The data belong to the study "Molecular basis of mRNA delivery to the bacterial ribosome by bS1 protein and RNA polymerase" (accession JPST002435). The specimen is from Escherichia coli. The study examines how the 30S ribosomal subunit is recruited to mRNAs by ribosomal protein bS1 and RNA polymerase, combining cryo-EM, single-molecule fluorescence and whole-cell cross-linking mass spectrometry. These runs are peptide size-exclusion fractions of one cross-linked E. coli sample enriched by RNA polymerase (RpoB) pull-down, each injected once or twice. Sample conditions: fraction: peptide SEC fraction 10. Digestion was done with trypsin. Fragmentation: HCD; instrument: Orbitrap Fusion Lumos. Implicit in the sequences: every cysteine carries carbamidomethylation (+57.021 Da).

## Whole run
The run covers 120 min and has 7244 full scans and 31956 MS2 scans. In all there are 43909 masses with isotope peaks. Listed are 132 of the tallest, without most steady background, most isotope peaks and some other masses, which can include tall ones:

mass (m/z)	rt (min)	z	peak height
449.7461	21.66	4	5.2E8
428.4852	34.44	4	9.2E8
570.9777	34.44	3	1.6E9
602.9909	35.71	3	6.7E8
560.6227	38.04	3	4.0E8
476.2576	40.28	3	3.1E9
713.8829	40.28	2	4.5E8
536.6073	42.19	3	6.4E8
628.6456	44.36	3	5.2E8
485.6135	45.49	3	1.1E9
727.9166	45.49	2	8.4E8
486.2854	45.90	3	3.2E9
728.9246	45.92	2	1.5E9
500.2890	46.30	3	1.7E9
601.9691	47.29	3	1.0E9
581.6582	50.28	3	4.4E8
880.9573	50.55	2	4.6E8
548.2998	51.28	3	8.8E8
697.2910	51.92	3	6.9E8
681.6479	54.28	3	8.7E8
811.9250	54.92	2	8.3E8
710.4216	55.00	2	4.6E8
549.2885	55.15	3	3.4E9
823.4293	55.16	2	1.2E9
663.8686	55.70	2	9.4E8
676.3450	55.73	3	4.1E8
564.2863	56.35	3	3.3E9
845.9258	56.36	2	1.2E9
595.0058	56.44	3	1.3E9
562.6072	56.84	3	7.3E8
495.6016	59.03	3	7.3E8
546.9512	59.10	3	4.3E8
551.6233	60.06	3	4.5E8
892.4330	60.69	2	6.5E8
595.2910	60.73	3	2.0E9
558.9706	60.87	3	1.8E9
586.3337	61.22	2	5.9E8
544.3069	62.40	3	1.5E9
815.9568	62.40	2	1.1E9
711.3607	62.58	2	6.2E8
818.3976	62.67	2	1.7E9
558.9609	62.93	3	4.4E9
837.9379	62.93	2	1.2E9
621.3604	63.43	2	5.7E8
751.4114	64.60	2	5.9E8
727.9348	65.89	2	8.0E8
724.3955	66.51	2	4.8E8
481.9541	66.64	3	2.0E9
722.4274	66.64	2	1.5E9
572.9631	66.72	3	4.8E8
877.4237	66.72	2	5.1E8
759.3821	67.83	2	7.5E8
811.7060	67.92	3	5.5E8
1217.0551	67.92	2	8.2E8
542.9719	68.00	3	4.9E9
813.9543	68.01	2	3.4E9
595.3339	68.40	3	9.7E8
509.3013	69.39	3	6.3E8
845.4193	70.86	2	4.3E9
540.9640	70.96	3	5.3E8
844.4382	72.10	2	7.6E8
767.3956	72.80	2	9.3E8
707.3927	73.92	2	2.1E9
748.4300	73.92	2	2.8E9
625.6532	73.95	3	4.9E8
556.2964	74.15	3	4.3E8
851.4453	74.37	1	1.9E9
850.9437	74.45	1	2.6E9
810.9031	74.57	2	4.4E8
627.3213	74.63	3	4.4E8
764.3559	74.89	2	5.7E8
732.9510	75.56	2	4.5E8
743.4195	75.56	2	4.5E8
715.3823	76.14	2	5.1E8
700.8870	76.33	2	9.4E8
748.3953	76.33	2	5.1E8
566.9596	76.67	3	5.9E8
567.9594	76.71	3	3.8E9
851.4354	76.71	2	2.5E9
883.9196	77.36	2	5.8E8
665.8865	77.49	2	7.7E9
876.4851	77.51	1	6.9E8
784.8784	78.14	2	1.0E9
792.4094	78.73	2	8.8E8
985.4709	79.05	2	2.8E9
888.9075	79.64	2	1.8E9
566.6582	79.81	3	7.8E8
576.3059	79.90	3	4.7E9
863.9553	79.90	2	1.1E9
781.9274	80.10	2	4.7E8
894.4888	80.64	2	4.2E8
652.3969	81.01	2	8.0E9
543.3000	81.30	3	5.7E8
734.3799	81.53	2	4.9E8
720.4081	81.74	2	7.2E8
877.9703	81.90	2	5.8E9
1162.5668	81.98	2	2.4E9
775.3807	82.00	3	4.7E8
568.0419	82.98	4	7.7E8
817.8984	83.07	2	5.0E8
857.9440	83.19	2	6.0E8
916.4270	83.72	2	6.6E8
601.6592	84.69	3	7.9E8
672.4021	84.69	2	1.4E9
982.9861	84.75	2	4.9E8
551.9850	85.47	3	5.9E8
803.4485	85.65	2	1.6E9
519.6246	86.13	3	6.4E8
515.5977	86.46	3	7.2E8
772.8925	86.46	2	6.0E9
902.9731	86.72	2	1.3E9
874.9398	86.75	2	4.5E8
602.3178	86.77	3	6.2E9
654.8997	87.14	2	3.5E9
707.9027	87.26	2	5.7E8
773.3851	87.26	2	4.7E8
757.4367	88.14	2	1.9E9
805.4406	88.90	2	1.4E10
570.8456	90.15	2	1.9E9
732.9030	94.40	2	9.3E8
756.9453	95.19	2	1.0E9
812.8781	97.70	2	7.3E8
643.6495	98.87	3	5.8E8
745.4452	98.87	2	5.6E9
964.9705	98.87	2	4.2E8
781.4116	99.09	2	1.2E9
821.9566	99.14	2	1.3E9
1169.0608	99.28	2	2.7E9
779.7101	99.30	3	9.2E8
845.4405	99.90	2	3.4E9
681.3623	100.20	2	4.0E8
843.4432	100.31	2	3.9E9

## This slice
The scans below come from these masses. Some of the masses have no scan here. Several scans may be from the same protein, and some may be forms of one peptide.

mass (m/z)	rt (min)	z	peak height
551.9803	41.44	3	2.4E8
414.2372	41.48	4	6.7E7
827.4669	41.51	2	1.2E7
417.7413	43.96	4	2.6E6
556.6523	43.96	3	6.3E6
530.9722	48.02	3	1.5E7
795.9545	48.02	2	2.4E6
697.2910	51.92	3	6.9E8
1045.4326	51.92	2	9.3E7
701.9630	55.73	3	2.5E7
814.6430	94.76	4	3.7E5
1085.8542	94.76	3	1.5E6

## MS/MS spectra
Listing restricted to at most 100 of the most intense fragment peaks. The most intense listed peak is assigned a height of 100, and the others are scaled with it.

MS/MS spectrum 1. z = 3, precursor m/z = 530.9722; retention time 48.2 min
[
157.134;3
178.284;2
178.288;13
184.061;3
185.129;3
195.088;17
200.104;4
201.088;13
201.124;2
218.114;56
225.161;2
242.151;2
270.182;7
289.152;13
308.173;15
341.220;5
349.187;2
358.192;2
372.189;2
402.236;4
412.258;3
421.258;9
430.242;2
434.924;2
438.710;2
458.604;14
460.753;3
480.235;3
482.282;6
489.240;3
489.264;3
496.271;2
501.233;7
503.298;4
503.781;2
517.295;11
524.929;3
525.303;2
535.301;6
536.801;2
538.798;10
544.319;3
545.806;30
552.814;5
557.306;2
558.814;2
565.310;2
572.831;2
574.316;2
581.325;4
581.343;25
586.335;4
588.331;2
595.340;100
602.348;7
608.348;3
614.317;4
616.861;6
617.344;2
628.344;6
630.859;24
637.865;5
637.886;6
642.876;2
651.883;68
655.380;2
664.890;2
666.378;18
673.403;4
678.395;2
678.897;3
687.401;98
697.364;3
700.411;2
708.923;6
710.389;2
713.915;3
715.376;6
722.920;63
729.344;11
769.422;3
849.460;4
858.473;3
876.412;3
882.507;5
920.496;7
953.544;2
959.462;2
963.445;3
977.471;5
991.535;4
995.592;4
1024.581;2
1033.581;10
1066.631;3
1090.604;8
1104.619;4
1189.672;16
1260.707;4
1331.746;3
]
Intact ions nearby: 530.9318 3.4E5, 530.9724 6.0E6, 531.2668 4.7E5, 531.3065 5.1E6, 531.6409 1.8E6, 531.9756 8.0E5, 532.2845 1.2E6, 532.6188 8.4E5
Best candidate: GHIINKGEAIGVIAAQ
Conf.: 0.99
From: DNA-directed RNA polymerase subunit beta' (rpoC, P0A8T8)
Explained peaks: 157.134 int(AI-CO) | 185.129 int(AI) | 195.088 b2 | 200.104 y2-H2O | 201.088 y2-NH3 | 218.114 y2 | 242.151 int(AIG) | 270.182 int(IGV) | 289.152 y3 | 308.173 b3 | 341.220 int(IIN) | 402.236 y4 | 421.258 b4 | 460.753 b9²⁺ | 517.295 b10²⁺ | 535.301 b5 | 536.801 b11-H2O²⁺ | 545.806 b11²⁺ | 586.335 b12-H2O²⁺ | 595.340 b12²⁺ | 642.876 b13-H2O²⁺ | 651.883 b13²⁺ | 678.395 b14-H2O²⁺ | 678.897 b14-H2O²⁺+i | 687.401 b14²⁺ | 713.915 b15-H2O²⁺ | 722.920 b15²⁺ | 849.460 b8 | 920.496 b9 | 1033.581 b10 | 1090.604 b11 | 1189.672 b12

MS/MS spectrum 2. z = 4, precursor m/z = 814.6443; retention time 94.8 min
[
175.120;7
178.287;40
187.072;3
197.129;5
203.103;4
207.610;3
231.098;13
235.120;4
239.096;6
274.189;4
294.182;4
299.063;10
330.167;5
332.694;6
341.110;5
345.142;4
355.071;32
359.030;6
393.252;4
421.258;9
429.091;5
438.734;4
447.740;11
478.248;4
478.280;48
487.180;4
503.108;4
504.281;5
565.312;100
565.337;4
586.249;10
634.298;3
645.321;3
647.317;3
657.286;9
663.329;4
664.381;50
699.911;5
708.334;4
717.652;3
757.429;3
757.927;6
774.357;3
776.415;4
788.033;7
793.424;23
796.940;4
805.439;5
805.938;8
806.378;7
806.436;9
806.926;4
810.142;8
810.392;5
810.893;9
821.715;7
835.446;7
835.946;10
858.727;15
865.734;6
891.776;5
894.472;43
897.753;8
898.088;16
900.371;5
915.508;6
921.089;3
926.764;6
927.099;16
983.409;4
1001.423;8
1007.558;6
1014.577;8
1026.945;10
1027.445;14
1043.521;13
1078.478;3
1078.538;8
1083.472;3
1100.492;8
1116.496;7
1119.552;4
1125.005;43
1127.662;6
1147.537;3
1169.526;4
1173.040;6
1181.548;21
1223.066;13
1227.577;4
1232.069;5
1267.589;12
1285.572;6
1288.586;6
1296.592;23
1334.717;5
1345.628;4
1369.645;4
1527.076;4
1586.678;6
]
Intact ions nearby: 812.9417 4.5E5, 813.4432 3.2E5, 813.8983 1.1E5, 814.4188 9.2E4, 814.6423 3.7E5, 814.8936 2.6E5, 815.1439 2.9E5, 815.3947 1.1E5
Best candidate: GDGEQVAGGETVANWDPHTMPVITEVSGFVR
Conf.: 0.99
From: DNA-directed RNA polymerase subunit beta' (rpoC, P0A8T8)
Explained peaks: 175.120 y1 | 187.072 int(GE) | 197.129 int(PV) | 203.103 int(ET-CO) | 231.098 int(ET) | 235.120 int(PH) | 274.189 y2 | 330.167 int(ETV) | 332.694 y6²⁺ | 341.110 b4-H2O | 345.142 int(GGET) | 421.258 y3 | 438.734 y8-H2O²⁺ | 447.740 y8²⁺ | 478.280 y4 | 487.180 b5 | 504.281 y9²⁺ | 565.312 y5 | 586.249 b6 | 657.286 b7 | 663.329 int(PHTMPV) | 664.381 y6 | 793.424 y7 | 810.142 p-H2O⁴⁺ | 810.392 p-NH3⁴⁺ | 835.446 y15²⁺ | 835.946 y15²⁺+i | 894.472 y8 | 900.371 b10 | 983.409 b11-H2O | 1001.423 b11 | 1007.558 y9 | 1026.945 b20²⁺ | 1027.445 b20²⁺+i | 1078.538 y19²⁺ | 1083.472 b12-NH3 | 1100.492 b12 | 1116.496 b22-NH3²⁺ | 1119.552 y20-NH3²⁺ | 1125.005 b22²⁺ | 1173.040 b23-NH3²⁺ | 1181.548 b23²⁺ | 1223.066 b24-H2O²⁺ | 1232.069 b24²⁺ | 1285.572 b14 | 1296.592 b25²⁺ | 1334.717 y12 | 1586.678 b16

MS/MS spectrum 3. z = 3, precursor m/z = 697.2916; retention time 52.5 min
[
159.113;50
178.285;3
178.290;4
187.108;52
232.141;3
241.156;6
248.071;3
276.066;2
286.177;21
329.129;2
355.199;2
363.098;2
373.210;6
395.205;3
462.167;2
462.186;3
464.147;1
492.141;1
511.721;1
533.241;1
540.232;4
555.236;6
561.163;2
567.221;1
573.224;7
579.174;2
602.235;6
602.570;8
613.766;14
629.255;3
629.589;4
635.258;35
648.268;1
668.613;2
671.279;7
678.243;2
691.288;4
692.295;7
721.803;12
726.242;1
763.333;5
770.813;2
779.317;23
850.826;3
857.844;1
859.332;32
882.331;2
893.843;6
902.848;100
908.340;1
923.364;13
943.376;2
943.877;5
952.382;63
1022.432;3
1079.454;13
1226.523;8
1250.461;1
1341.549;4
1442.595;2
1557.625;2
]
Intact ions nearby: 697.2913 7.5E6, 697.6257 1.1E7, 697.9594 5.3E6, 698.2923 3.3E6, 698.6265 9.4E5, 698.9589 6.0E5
Best candidate: SVVSCDTDFGVCAHCYGR
Conf.: 0.99
From: DNA-directed RNA polymerase subunit beta' (rpoC, P0A8T8)
Explained peaks: 159.113 a2 | 187.108 b2 | 232.141 y2 | 248.071 int(SC) | 276.066 int(CD) | 286.177 b3 | 355.199 b4-H2O | 363.098 int(SCD) | 373.210 b4 | 395.205 y3 | 462.167 int(VSCD) | 462.186 y7²⁺ | 464.147 int(SCDT) | 492.141 int(CDTD) | 511.721 y8²⁺ | 533.241 b5 | 540.232 y9²⁺ | 555.236 y4 | 602.235 y15³⁺ | 602.570 y15³⁺+i | 613.766 y10²⁺ | 635.258 y16³⁺ | 648.268 b6 | 671.279 y11²⁺ | 691.288 p-H2O³⁺ | 692.295 y5 | 721.803 y12²⁺ | 763.333 y6 | 779.317 y13²⁺ | 850.826 y14-NH3²⁺ | 859.332 y14²⁺ | 893.843 y15-H2O²⁺ | 902.848 y15²⁺ | 923.364 y7 | 943.376 y16-H2O²⁺ | 943.877 y16-NH3²⁺ | 952.382 y16²⁺ | 1022.432 y8 | 1079.454 y9 | 1226.523 y10 | 1341.549 y11 | 1442.595 y12 | 1557.625 y13

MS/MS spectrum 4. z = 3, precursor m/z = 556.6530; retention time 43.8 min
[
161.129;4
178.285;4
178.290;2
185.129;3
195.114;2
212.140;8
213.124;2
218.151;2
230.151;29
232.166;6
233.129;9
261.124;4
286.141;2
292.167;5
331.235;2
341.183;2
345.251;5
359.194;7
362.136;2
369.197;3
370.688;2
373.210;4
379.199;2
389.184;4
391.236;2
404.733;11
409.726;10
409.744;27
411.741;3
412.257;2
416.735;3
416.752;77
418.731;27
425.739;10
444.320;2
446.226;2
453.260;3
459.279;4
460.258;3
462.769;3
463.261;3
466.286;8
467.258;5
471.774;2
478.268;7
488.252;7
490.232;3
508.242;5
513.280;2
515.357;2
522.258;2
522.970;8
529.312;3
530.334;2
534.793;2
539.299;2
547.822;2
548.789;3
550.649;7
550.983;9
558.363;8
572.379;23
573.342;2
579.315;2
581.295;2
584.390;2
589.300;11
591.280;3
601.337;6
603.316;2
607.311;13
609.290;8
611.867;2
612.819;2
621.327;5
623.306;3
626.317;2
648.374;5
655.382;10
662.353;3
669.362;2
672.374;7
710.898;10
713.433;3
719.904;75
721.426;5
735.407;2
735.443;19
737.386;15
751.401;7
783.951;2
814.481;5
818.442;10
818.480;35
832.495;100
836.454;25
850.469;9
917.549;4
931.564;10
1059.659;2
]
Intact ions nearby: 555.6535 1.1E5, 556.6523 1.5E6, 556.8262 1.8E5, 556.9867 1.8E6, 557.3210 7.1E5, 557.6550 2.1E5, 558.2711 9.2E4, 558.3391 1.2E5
Best candidate: no reliable match

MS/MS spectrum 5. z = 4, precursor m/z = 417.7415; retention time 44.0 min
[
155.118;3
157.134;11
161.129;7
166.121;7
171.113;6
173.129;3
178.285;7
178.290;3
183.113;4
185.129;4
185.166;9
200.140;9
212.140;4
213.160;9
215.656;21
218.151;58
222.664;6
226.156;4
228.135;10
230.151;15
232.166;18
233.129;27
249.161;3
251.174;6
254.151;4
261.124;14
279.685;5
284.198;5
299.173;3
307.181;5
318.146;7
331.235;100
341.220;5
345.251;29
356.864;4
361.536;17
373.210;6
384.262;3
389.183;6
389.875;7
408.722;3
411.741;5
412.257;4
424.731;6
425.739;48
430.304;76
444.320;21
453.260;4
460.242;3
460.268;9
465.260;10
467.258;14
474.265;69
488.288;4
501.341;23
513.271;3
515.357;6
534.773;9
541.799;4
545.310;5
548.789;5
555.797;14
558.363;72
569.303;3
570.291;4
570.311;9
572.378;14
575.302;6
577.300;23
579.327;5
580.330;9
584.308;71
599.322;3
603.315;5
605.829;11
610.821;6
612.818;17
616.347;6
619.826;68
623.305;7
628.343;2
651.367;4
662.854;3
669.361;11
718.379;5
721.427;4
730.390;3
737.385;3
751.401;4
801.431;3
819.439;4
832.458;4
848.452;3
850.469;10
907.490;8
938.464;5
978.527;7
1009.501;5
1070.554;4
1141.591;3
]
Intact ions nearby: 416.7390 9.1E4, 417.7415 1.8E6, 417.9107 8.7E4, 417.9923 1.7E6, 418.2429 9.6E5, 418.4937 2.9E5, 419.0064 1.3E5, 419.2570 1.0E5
Best candidate: TKE(+14.02)SYKVPYGAVLAK
Conf.: 0.90
From: DNA-directed RNA polymerase subunit beta' (rpoC, P0A8T8)
Explained peaks: 157.134 int(LA-CO) | 166.121 y3²⁺ | 171.113 int(AV) | 185.129 int(LA) | 185.166 int(VL-CO) | 200.140 y2-H2O | 212.140 b2-H2O | 213.160 int(VL) | 215.656 y4²⁺ | 218.151 y2 | 228.135 int(GAV) | 230.151 b2 | 233.129 int(PY-CO) | 251.174 y5²⁺ | 261.124 int(PY) | 279.685 y6²⁺ | 284.198 int(AVL) | 318.146 int(PYG) | 331.235 y3 | 341.220 int(GAVL) | 373.210 b3 | 389.183 int(PYGA) | 389.875 b10³⁺ | 425.739 b7²⁺ | 430.304 y4 | 460.242 b4 | 465.260 b8-H2O²⁺ | 474.265 b8²⁺ | 488.288 int(YKVP) | 501.341 y5 | 555.797 b9²⁺ | 558.363 y6 | 575.302 b10-H2O²⁺ | 584.308 b10²⁺ | 610.821 b11-H2O²⁺ | 619.826 b11²⁺ | 623.305 b5 | 669.361 b12²⁺ | 721.427 y7 | 751.401 b6 | 832.458 b7-H2O | 850.469 b7

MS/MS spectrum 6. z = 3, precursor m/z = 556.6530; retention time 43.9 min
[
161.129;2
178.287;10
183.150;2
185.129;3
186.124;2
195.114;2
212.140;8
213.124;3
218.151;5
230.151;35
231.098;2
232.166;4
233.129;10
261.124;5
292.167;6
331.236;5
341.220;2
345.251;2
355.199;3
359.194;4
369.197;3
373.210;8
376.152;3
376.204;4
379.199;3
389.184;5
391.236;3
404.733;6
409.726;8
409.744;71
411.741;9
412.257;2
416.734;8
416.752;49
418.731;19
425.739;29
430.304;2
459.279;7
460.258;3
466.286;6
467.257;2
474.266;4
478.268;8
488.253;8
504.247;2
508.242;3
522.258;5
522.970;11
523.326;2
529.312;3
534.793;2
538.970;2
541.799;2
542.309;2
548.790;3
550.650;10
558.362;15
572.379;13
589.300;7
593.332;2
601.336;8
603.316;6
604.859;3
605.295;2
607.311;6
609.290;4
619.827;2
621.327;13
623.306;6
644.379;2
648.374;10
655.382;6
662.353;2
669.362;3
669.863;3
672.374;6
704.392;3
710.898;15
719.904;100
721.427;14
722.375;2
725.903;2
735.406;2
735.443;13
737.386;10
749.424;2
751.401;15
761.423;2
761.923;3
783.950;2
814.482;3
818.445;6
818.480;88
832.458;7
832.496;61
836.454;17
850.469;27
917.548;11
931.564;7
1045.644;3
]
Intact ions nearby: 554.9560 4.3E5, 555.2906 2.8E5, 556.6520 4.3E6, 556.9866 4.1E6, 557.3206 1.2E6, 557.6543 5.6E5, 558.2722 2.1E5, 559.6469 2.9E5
The same neutral mass as scan 5, in a different charge state and at about the same time. Shared peaks include scan 5's b8²⁺, b11²⁺, b12²⁺, y2, y3, y4, y6 and y7.
Best candidate: TKE(+14.02)SYKVPYGAVLAK
Conf.: 0.90
From: DNA-directed RNA polymerase subunit beta' (rpoC, P0A8T8)
Explained peaks: 185.129 int(LA) | 212.140 b2-H2O | 213.124 b2-NH3 | 218.151 y2 | 230.151 b2 | 231.098 int(E(+14.02)S) | 233.129 int(PY-CO) | 261.124 int(PY) | 292.167 int(YK) | 331.236 y3 | 341.220 int(GAVL) | 355.199 b3-H2O | 359.194 int(KE(+14.02)S) | 373.210 b3 | 376.204 b6²⁺ | 379.199 int(SYK) | 389.184 int(PYGA) | 391.236 int(YKV) | 409.744 y8²⁺ | 416.734 b7-H2O²⁺ | 425.739 b7²⁺ | 430.304 y4 | 459.279 y9²⁺ | 474.266 b8²⁺ | 478.268 int(SYKV) | 488.253 int(PYGAV) | 522.258 int(KE(+14.02)SY) | 522.970 y14³⁺ | 523.326 y10²⁺ | 550.650 p-H2O³⁺ | 558.362 y6 | 601.336 int(PYGAVL) | 604.859 y11²⁺ | 605.295 b5-H2O | 619.827 b11²⁺ | 623.306 b5 | 648.374 y12²⁺ | 669.362 b12²⁺ | 669.863 b12²⁺+i | 710.898 y13-H2O²⁺ | 719.904 y13²⁺ | 721.427 y7 | 725.903 b13²⁺ | 751.401 b6 | 761.423 b14²⁺ | 761.923 b14²⁺+i | 783.950 y14²⁺ | 818.480 y8 | 832.458 b7-H2O | 850.469 b7 | 917.548 y9 | 1045.644 y10

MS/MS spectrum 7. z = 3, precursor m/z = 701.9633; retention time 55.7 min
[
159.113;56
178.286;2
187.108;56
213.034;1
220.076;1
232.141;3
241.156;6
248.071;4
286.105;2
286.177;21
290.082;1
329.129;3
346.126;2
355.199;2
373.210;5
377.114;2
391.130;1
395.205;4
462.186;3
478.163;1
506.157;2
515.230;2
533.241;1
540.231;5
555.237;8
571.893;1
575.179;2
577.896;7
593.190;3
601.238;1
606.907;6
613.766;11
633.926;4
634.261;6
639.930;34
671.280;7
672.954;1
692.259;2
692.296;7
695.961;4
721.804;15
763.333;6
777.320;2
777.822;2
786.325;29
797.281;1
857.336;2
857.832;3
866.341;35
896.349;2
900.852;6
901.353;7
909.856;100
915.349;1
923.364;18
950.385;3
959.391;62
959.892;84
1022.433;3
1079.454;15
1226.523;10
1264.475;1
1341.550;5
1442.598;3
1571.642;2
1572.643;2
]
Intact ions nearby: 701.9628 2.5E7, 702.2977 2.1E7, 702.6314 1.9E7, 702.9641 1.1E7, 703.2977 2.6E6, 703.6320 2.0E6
Best candidate: none found

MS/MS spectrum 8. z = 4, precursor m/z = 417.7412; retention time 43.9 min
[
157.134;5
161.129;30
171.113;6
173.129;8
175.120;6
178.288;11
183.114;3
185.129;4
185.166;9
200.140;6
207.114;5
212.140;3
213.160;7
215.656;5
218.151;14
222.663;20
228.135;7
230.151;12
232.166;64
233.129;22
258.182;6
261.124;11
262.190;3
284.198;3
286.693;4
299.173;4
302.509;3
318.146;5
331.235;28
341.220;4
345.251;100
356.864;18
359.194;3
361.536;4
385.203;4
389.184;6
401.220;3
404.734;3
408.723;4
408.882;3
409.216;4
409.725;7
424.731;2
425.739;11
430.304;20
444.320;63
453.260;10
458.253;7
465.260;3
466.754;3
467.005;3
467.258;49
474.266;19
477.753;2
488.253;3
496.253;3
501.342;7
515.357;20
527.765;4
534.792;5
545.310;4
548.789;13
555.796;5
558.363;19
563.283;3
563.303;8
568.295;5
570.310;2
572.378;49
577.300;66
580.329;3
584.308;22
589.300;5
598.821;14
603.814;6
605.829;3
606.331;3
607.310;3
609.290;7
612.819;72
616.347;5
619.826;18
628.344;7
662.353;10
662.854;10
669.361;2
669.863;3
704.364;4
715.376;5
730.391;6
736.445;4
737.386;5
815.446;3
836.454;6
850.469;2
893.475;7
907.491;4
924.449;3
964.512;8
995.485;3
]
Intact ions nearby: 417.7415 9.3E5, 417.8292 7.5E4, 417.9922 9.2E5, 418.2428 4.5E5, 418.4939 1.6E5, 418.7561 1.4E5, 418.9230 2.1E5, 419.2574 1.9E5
Best candidate: not identified

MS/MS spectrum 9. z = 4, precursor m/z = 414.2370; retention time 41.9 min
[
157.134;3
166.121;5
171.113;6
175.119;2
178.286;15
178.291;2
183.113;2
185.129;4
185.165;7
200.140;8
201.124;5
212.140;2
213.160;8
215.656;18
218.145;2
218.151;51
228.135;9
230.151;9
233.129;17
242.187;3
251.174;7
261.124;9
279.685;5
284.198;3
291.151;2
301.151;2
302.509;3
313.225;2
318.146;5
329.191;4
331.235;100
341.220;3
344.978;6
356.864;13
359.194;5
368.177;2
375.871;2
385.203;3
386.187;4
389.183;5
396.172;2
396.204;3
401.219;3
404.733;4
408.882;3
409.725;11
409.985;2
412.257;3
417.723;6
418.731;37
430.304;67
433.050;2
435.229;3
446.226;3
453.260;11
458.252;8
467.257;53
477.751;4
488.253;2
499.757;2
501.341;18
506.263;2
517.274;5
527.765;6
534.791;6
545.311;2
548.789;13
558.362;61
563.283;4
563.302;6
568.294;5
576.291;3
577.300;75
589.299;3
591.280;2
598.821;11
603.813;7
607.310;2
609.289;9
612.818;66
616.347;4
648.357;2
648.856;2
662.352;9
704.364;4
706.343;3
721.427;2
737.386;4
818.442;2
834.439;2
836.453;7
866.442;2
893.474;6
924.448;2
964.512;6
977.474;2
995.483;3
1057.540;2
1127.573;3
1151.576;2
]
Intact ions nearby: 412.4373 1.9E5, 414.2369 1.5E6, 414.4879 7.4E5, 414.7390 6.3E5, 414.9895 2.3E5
Against scan 5, the neutral mass is about 14.02 Da lighter. Shared peaks include scan 5's y3²⁺, y4, y4²⁺, y5, y5²⁺, y6, y6²⁺ and y7. Moved by the same mass: scan 5's b3 to 359.194, b4 to 446.226, b5 to 609.289, b6 to 737.386, b7 to 836.453.
Best candidate: TKESYKVPYGAVLAK
Conf.: 0.99
From: DNA-directed RNA polymerase subunit beta' (rpoC, P0A8T8)
Explained peaks: 157.134 int(LA-CO) | 166.121 y3²⁺ | 171.113 int(AV) | 185.129 int(LA) | 185.165 int(VL-CO) | 200.140 y2-H2O | 201.124 y2-NH3 | 212.140 b2-H2O | 213.160 int(VL) | 215.656 y4²⁺ | 218.151 y2 | 228.135 int(GAV) | 230.151 b2 | 233.129 int(PY-CO) | 251.174 y5²⁺ | 261.124 int(PY) | 279.685 y6²⁺ | 284.198 int(AVL) | 313.225 y3-H2O | 318.146 int(PYG) | 331.235 y3 | 341.220 int(GAVL) | 359.194 b3 | 385.203 b10³⁺ | 389.183 int(PYGA) | 408.882 b11³⁺ | 418.731 b7²⁺ | 430.304 y4 | 446.226 b4 | 458.252 b8-H2O²⁺ | 467.257 b8²⁺ | 488.253 int(PYGAV) | 501.341 y5 | 548.789 b9²⁺ | 558.362 y6 | 568.294 b10-H2O²⁺ | 577.300 b10²⁺ | 591.280 b5-H2O | 603.813 b11-H2O²⁺ | 609.289 b5 | 612.818 b11²⁺ | 662.352 b12²⁺ | 721.427 y7 | 737.386 b6 | 818.442 b7-H2O | 836.453 b7

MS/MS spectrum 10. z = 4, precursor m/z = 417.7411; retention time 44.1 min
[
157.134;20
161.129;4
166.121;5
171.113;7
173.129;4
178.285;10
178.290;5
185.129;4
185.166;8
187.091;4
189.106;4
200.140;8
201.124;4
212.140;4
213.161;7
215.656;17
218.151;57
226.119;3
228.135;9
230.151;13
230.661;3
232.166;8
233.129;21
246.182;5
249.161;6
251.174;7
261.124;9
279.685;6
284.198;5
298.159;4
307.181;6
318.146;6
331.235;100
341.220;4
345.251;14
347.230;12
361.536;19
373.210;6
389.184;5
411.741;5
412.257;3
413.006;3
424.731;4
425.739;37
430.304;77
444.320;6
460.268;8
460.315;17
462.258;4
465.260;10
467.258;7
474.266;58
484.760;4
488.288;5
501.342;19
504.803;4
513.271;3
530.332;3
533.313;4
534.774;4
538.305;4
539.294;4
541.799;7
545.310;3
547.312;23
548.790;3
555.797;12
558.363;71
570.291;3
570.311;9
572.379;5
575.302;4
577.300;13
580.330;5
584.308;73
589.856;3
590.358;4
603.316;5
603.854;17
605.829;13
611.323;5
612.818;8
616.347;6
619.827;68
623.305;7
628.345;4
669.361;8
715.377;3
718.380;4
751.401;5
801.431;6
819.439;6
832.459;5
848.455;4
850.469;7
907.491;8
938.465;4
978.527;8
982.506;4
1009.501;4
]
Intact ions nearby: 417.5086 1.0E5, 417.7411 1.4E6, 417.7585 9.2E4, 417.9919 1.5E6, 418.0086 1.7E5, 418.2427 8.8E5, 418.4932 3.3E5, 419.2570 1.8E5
The same precursor as scan 5 and at about the same time. Recurring here: scan 5's y3, y3²⁺, y4, y4²⁺, y5, y5²⁺, y6 and y6²⁺.
Best candidate: TKE(+14.02)SYKVPYGAVLAK
Conf.: 0.90
From: DNA-directed RNA polymerase subunit beta' (rpoC, P0A8T8)
Explained peaks: 157.134 int(LA-CO) | 166.121 y3²⁺ | 171.113 int(AV) | 185.129 int(LA) | 185.166 int(VL-CO) | 200.140 y2-H2O | 201.124 y2-NH3 | 212.140 b2-H2O | 213.161 int(VL) | 215.656 y4²⁺ | 218.151 y2 | 228.135 int(GAV) | 230.151 b2 | 233.129 int(PY-CO) | 251.174 y5²⁺ | 261.124 int(PY) | 279.685 y6²⁺ | 284.198 int(AVL) | 318.146 int(PYG) | 331.235 y3 | 341.220 int(GAVL) | 373.210 b3 | 389.184 int(PYGA) | 425.739 b7²⁺ | 430.304 y4 | 465.260 b8-H2O²⁺ | 474.266 b8²⁺ | 488.288 int(YKVP) | 501.342 y5 | 555.797 b9²⁺ | 558.363 y6 | 575.302 b10-H2O²⁺ | 584.308 b10²⁺ | 619.827 b11²⁺ | 623.305 b5 | 669.361 b12²⁺ | 751.401 b6 | 832.459 b7-H2O | 850.469 b7

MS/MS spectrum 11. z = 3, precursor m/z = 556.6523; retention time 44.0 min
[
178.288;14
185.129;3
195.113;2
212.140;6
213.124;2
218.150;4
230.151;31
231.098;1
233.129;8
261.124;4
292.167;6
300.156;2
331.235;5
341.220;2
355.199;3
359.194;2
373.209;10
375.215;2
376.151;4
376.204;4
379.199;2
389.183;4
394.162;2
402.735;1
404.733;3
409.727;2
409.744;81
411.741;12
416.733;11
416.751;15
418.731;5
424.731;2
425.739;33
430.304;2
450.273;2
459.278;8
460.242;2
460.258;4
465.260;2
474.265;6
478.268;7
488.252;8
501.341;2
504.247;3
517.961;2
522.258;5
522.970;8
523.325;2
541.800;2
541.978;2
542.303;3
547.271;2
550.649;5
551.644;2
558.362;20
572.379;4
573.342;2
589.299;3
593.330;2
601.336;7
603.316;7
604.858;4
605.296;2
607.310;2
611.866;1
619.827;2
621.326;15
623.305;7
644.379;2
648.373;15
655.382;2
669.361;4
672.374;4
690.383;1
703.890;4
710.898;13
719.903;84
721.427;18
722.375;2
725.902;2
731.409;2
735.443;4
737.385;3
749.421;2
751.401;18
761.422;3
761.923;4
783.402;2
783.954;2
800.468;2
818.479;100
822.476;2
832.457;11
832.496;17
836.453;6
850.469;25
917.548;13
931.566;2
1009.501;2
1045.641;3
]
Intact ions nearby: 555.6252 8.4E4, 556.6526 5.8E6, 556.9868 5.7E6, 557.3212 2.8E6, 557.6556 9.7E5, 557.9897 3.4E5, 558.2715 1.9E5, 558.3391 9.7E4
Same neutral mass as scan 10, in a different charge state and at about the same time. The peaks in common include scan 10's b8²⁺, b11²⁺, b12²⁺, y2, y3, y4, y5 and y6.
Best candidate: TKE(+14.02)SYKVPYGAVLAK
Conf.: 0.90
From: DNA-directed RNA polymerase subunit beta' (rpoC, P0A8T8)
Explained peaks: 185.129 int(LA) | 212.140 b2-H2O | 213.124 b2-NH3 | 218.150 y2 | 230.151 b2 | 231.098 int(E(+14.02)S) | 233.129 int(PY-CO) | 261.124 int(PY) | 292.167 int(YK) | 331.235 y3 | 341.220 int(GAVL) | 355.199 b3-H2O | 359.194 int(KE(+14.02)S) | 373.209 b3 | 376.151 int(E(+14.02)SY-H2O) | 376.204 b6²⁺ | 379.199 int(SYK) | 389.183 int(PYGA) | 394.162 int(E(+14.02)SY) | 409.744 y8²⁺ | 416.733 b7-H2O²⁺ | 425.739 b7²⁺ | 430.304 y4 | 459.278 y9²⁺ | 460.242 b4 | 465.260 b8-H2O²⁺ | 474.265 b8²⁺ | 478.268 int(SYKV) | 488.252 int(PYGAV) | 501.341 y5 | 522.258 int(KE(+14.02)SY) | 522.970 y14³⁺ | 523.325 y10²⁺ | 550.649 p-H2O³⁺ | 558.362 y6 | 601.336 int(PYGAVL) | 604.858 y11²⁺ | 605.296 b5-H2O | 619.827 b11²⁺ | 623.305 b5 | 648.373 y12²⁺ | 669.361 b12²⁺ | 710.898 y13-H2O²⁺ | 719.903 y13²⁺ | 721.427 y7 | 725.902 b13²⁺ | 751.401 b6 | 761.422 b14²⁺ | 761.923 b14²⁺+i | 783.954 y14²⁺ | 818.479 y8 | 822.476 a7 | 832.457 b7-H2O | 850.469 b7 | 917.548 y9 | 1045.641 y10

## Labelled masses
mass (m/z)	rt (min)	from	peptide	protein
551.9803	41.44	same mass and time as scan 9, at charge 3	TKESYKVPYGAVLAK	rpoC
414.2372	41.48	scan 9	TKESYKVPYGAVLAK	rpoC
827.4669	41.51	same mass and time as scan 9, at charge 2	TKESYKVPYGAVLAK	rpoC
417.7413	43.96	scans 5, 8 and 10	TKE(+14.02)SYKVPYGAVLAK	rpoC
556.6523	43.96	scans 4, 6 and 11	TKE(+14.02)SYKVPYGAVLAK	rpoC
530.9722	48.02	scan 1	GHIINKGEAIGVIAAQ	rpoC
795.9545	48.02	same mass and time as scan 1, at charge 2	GHIINKGEAIGVIAAQ	rpoC
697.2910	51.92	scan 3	SVVSCDTDFGVCAHCYGR	rpoC
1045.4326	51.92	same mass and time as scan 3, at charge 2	SVVSCDTDFGVCAHCYGR	rpoC
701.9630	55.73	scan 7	no label	-
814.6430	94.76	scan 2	GDGEQVAGGETVANWDPHTMPVITEVSGFVR	rpoC
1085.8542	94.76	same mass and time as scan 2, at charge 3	GDGEQVAGGETVANWDPHTMPVITEVSGFVR	rpoC

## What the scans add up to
- Scans 1, 2, 3, 5, 6, 9, 10 and 11: 4 peptides of DNA-directed RNA polymerase subunit beta' (rpoC, P0A8T8). These scans cover residues 884-901, 906-921 and 991-1036 of its 1407 residues.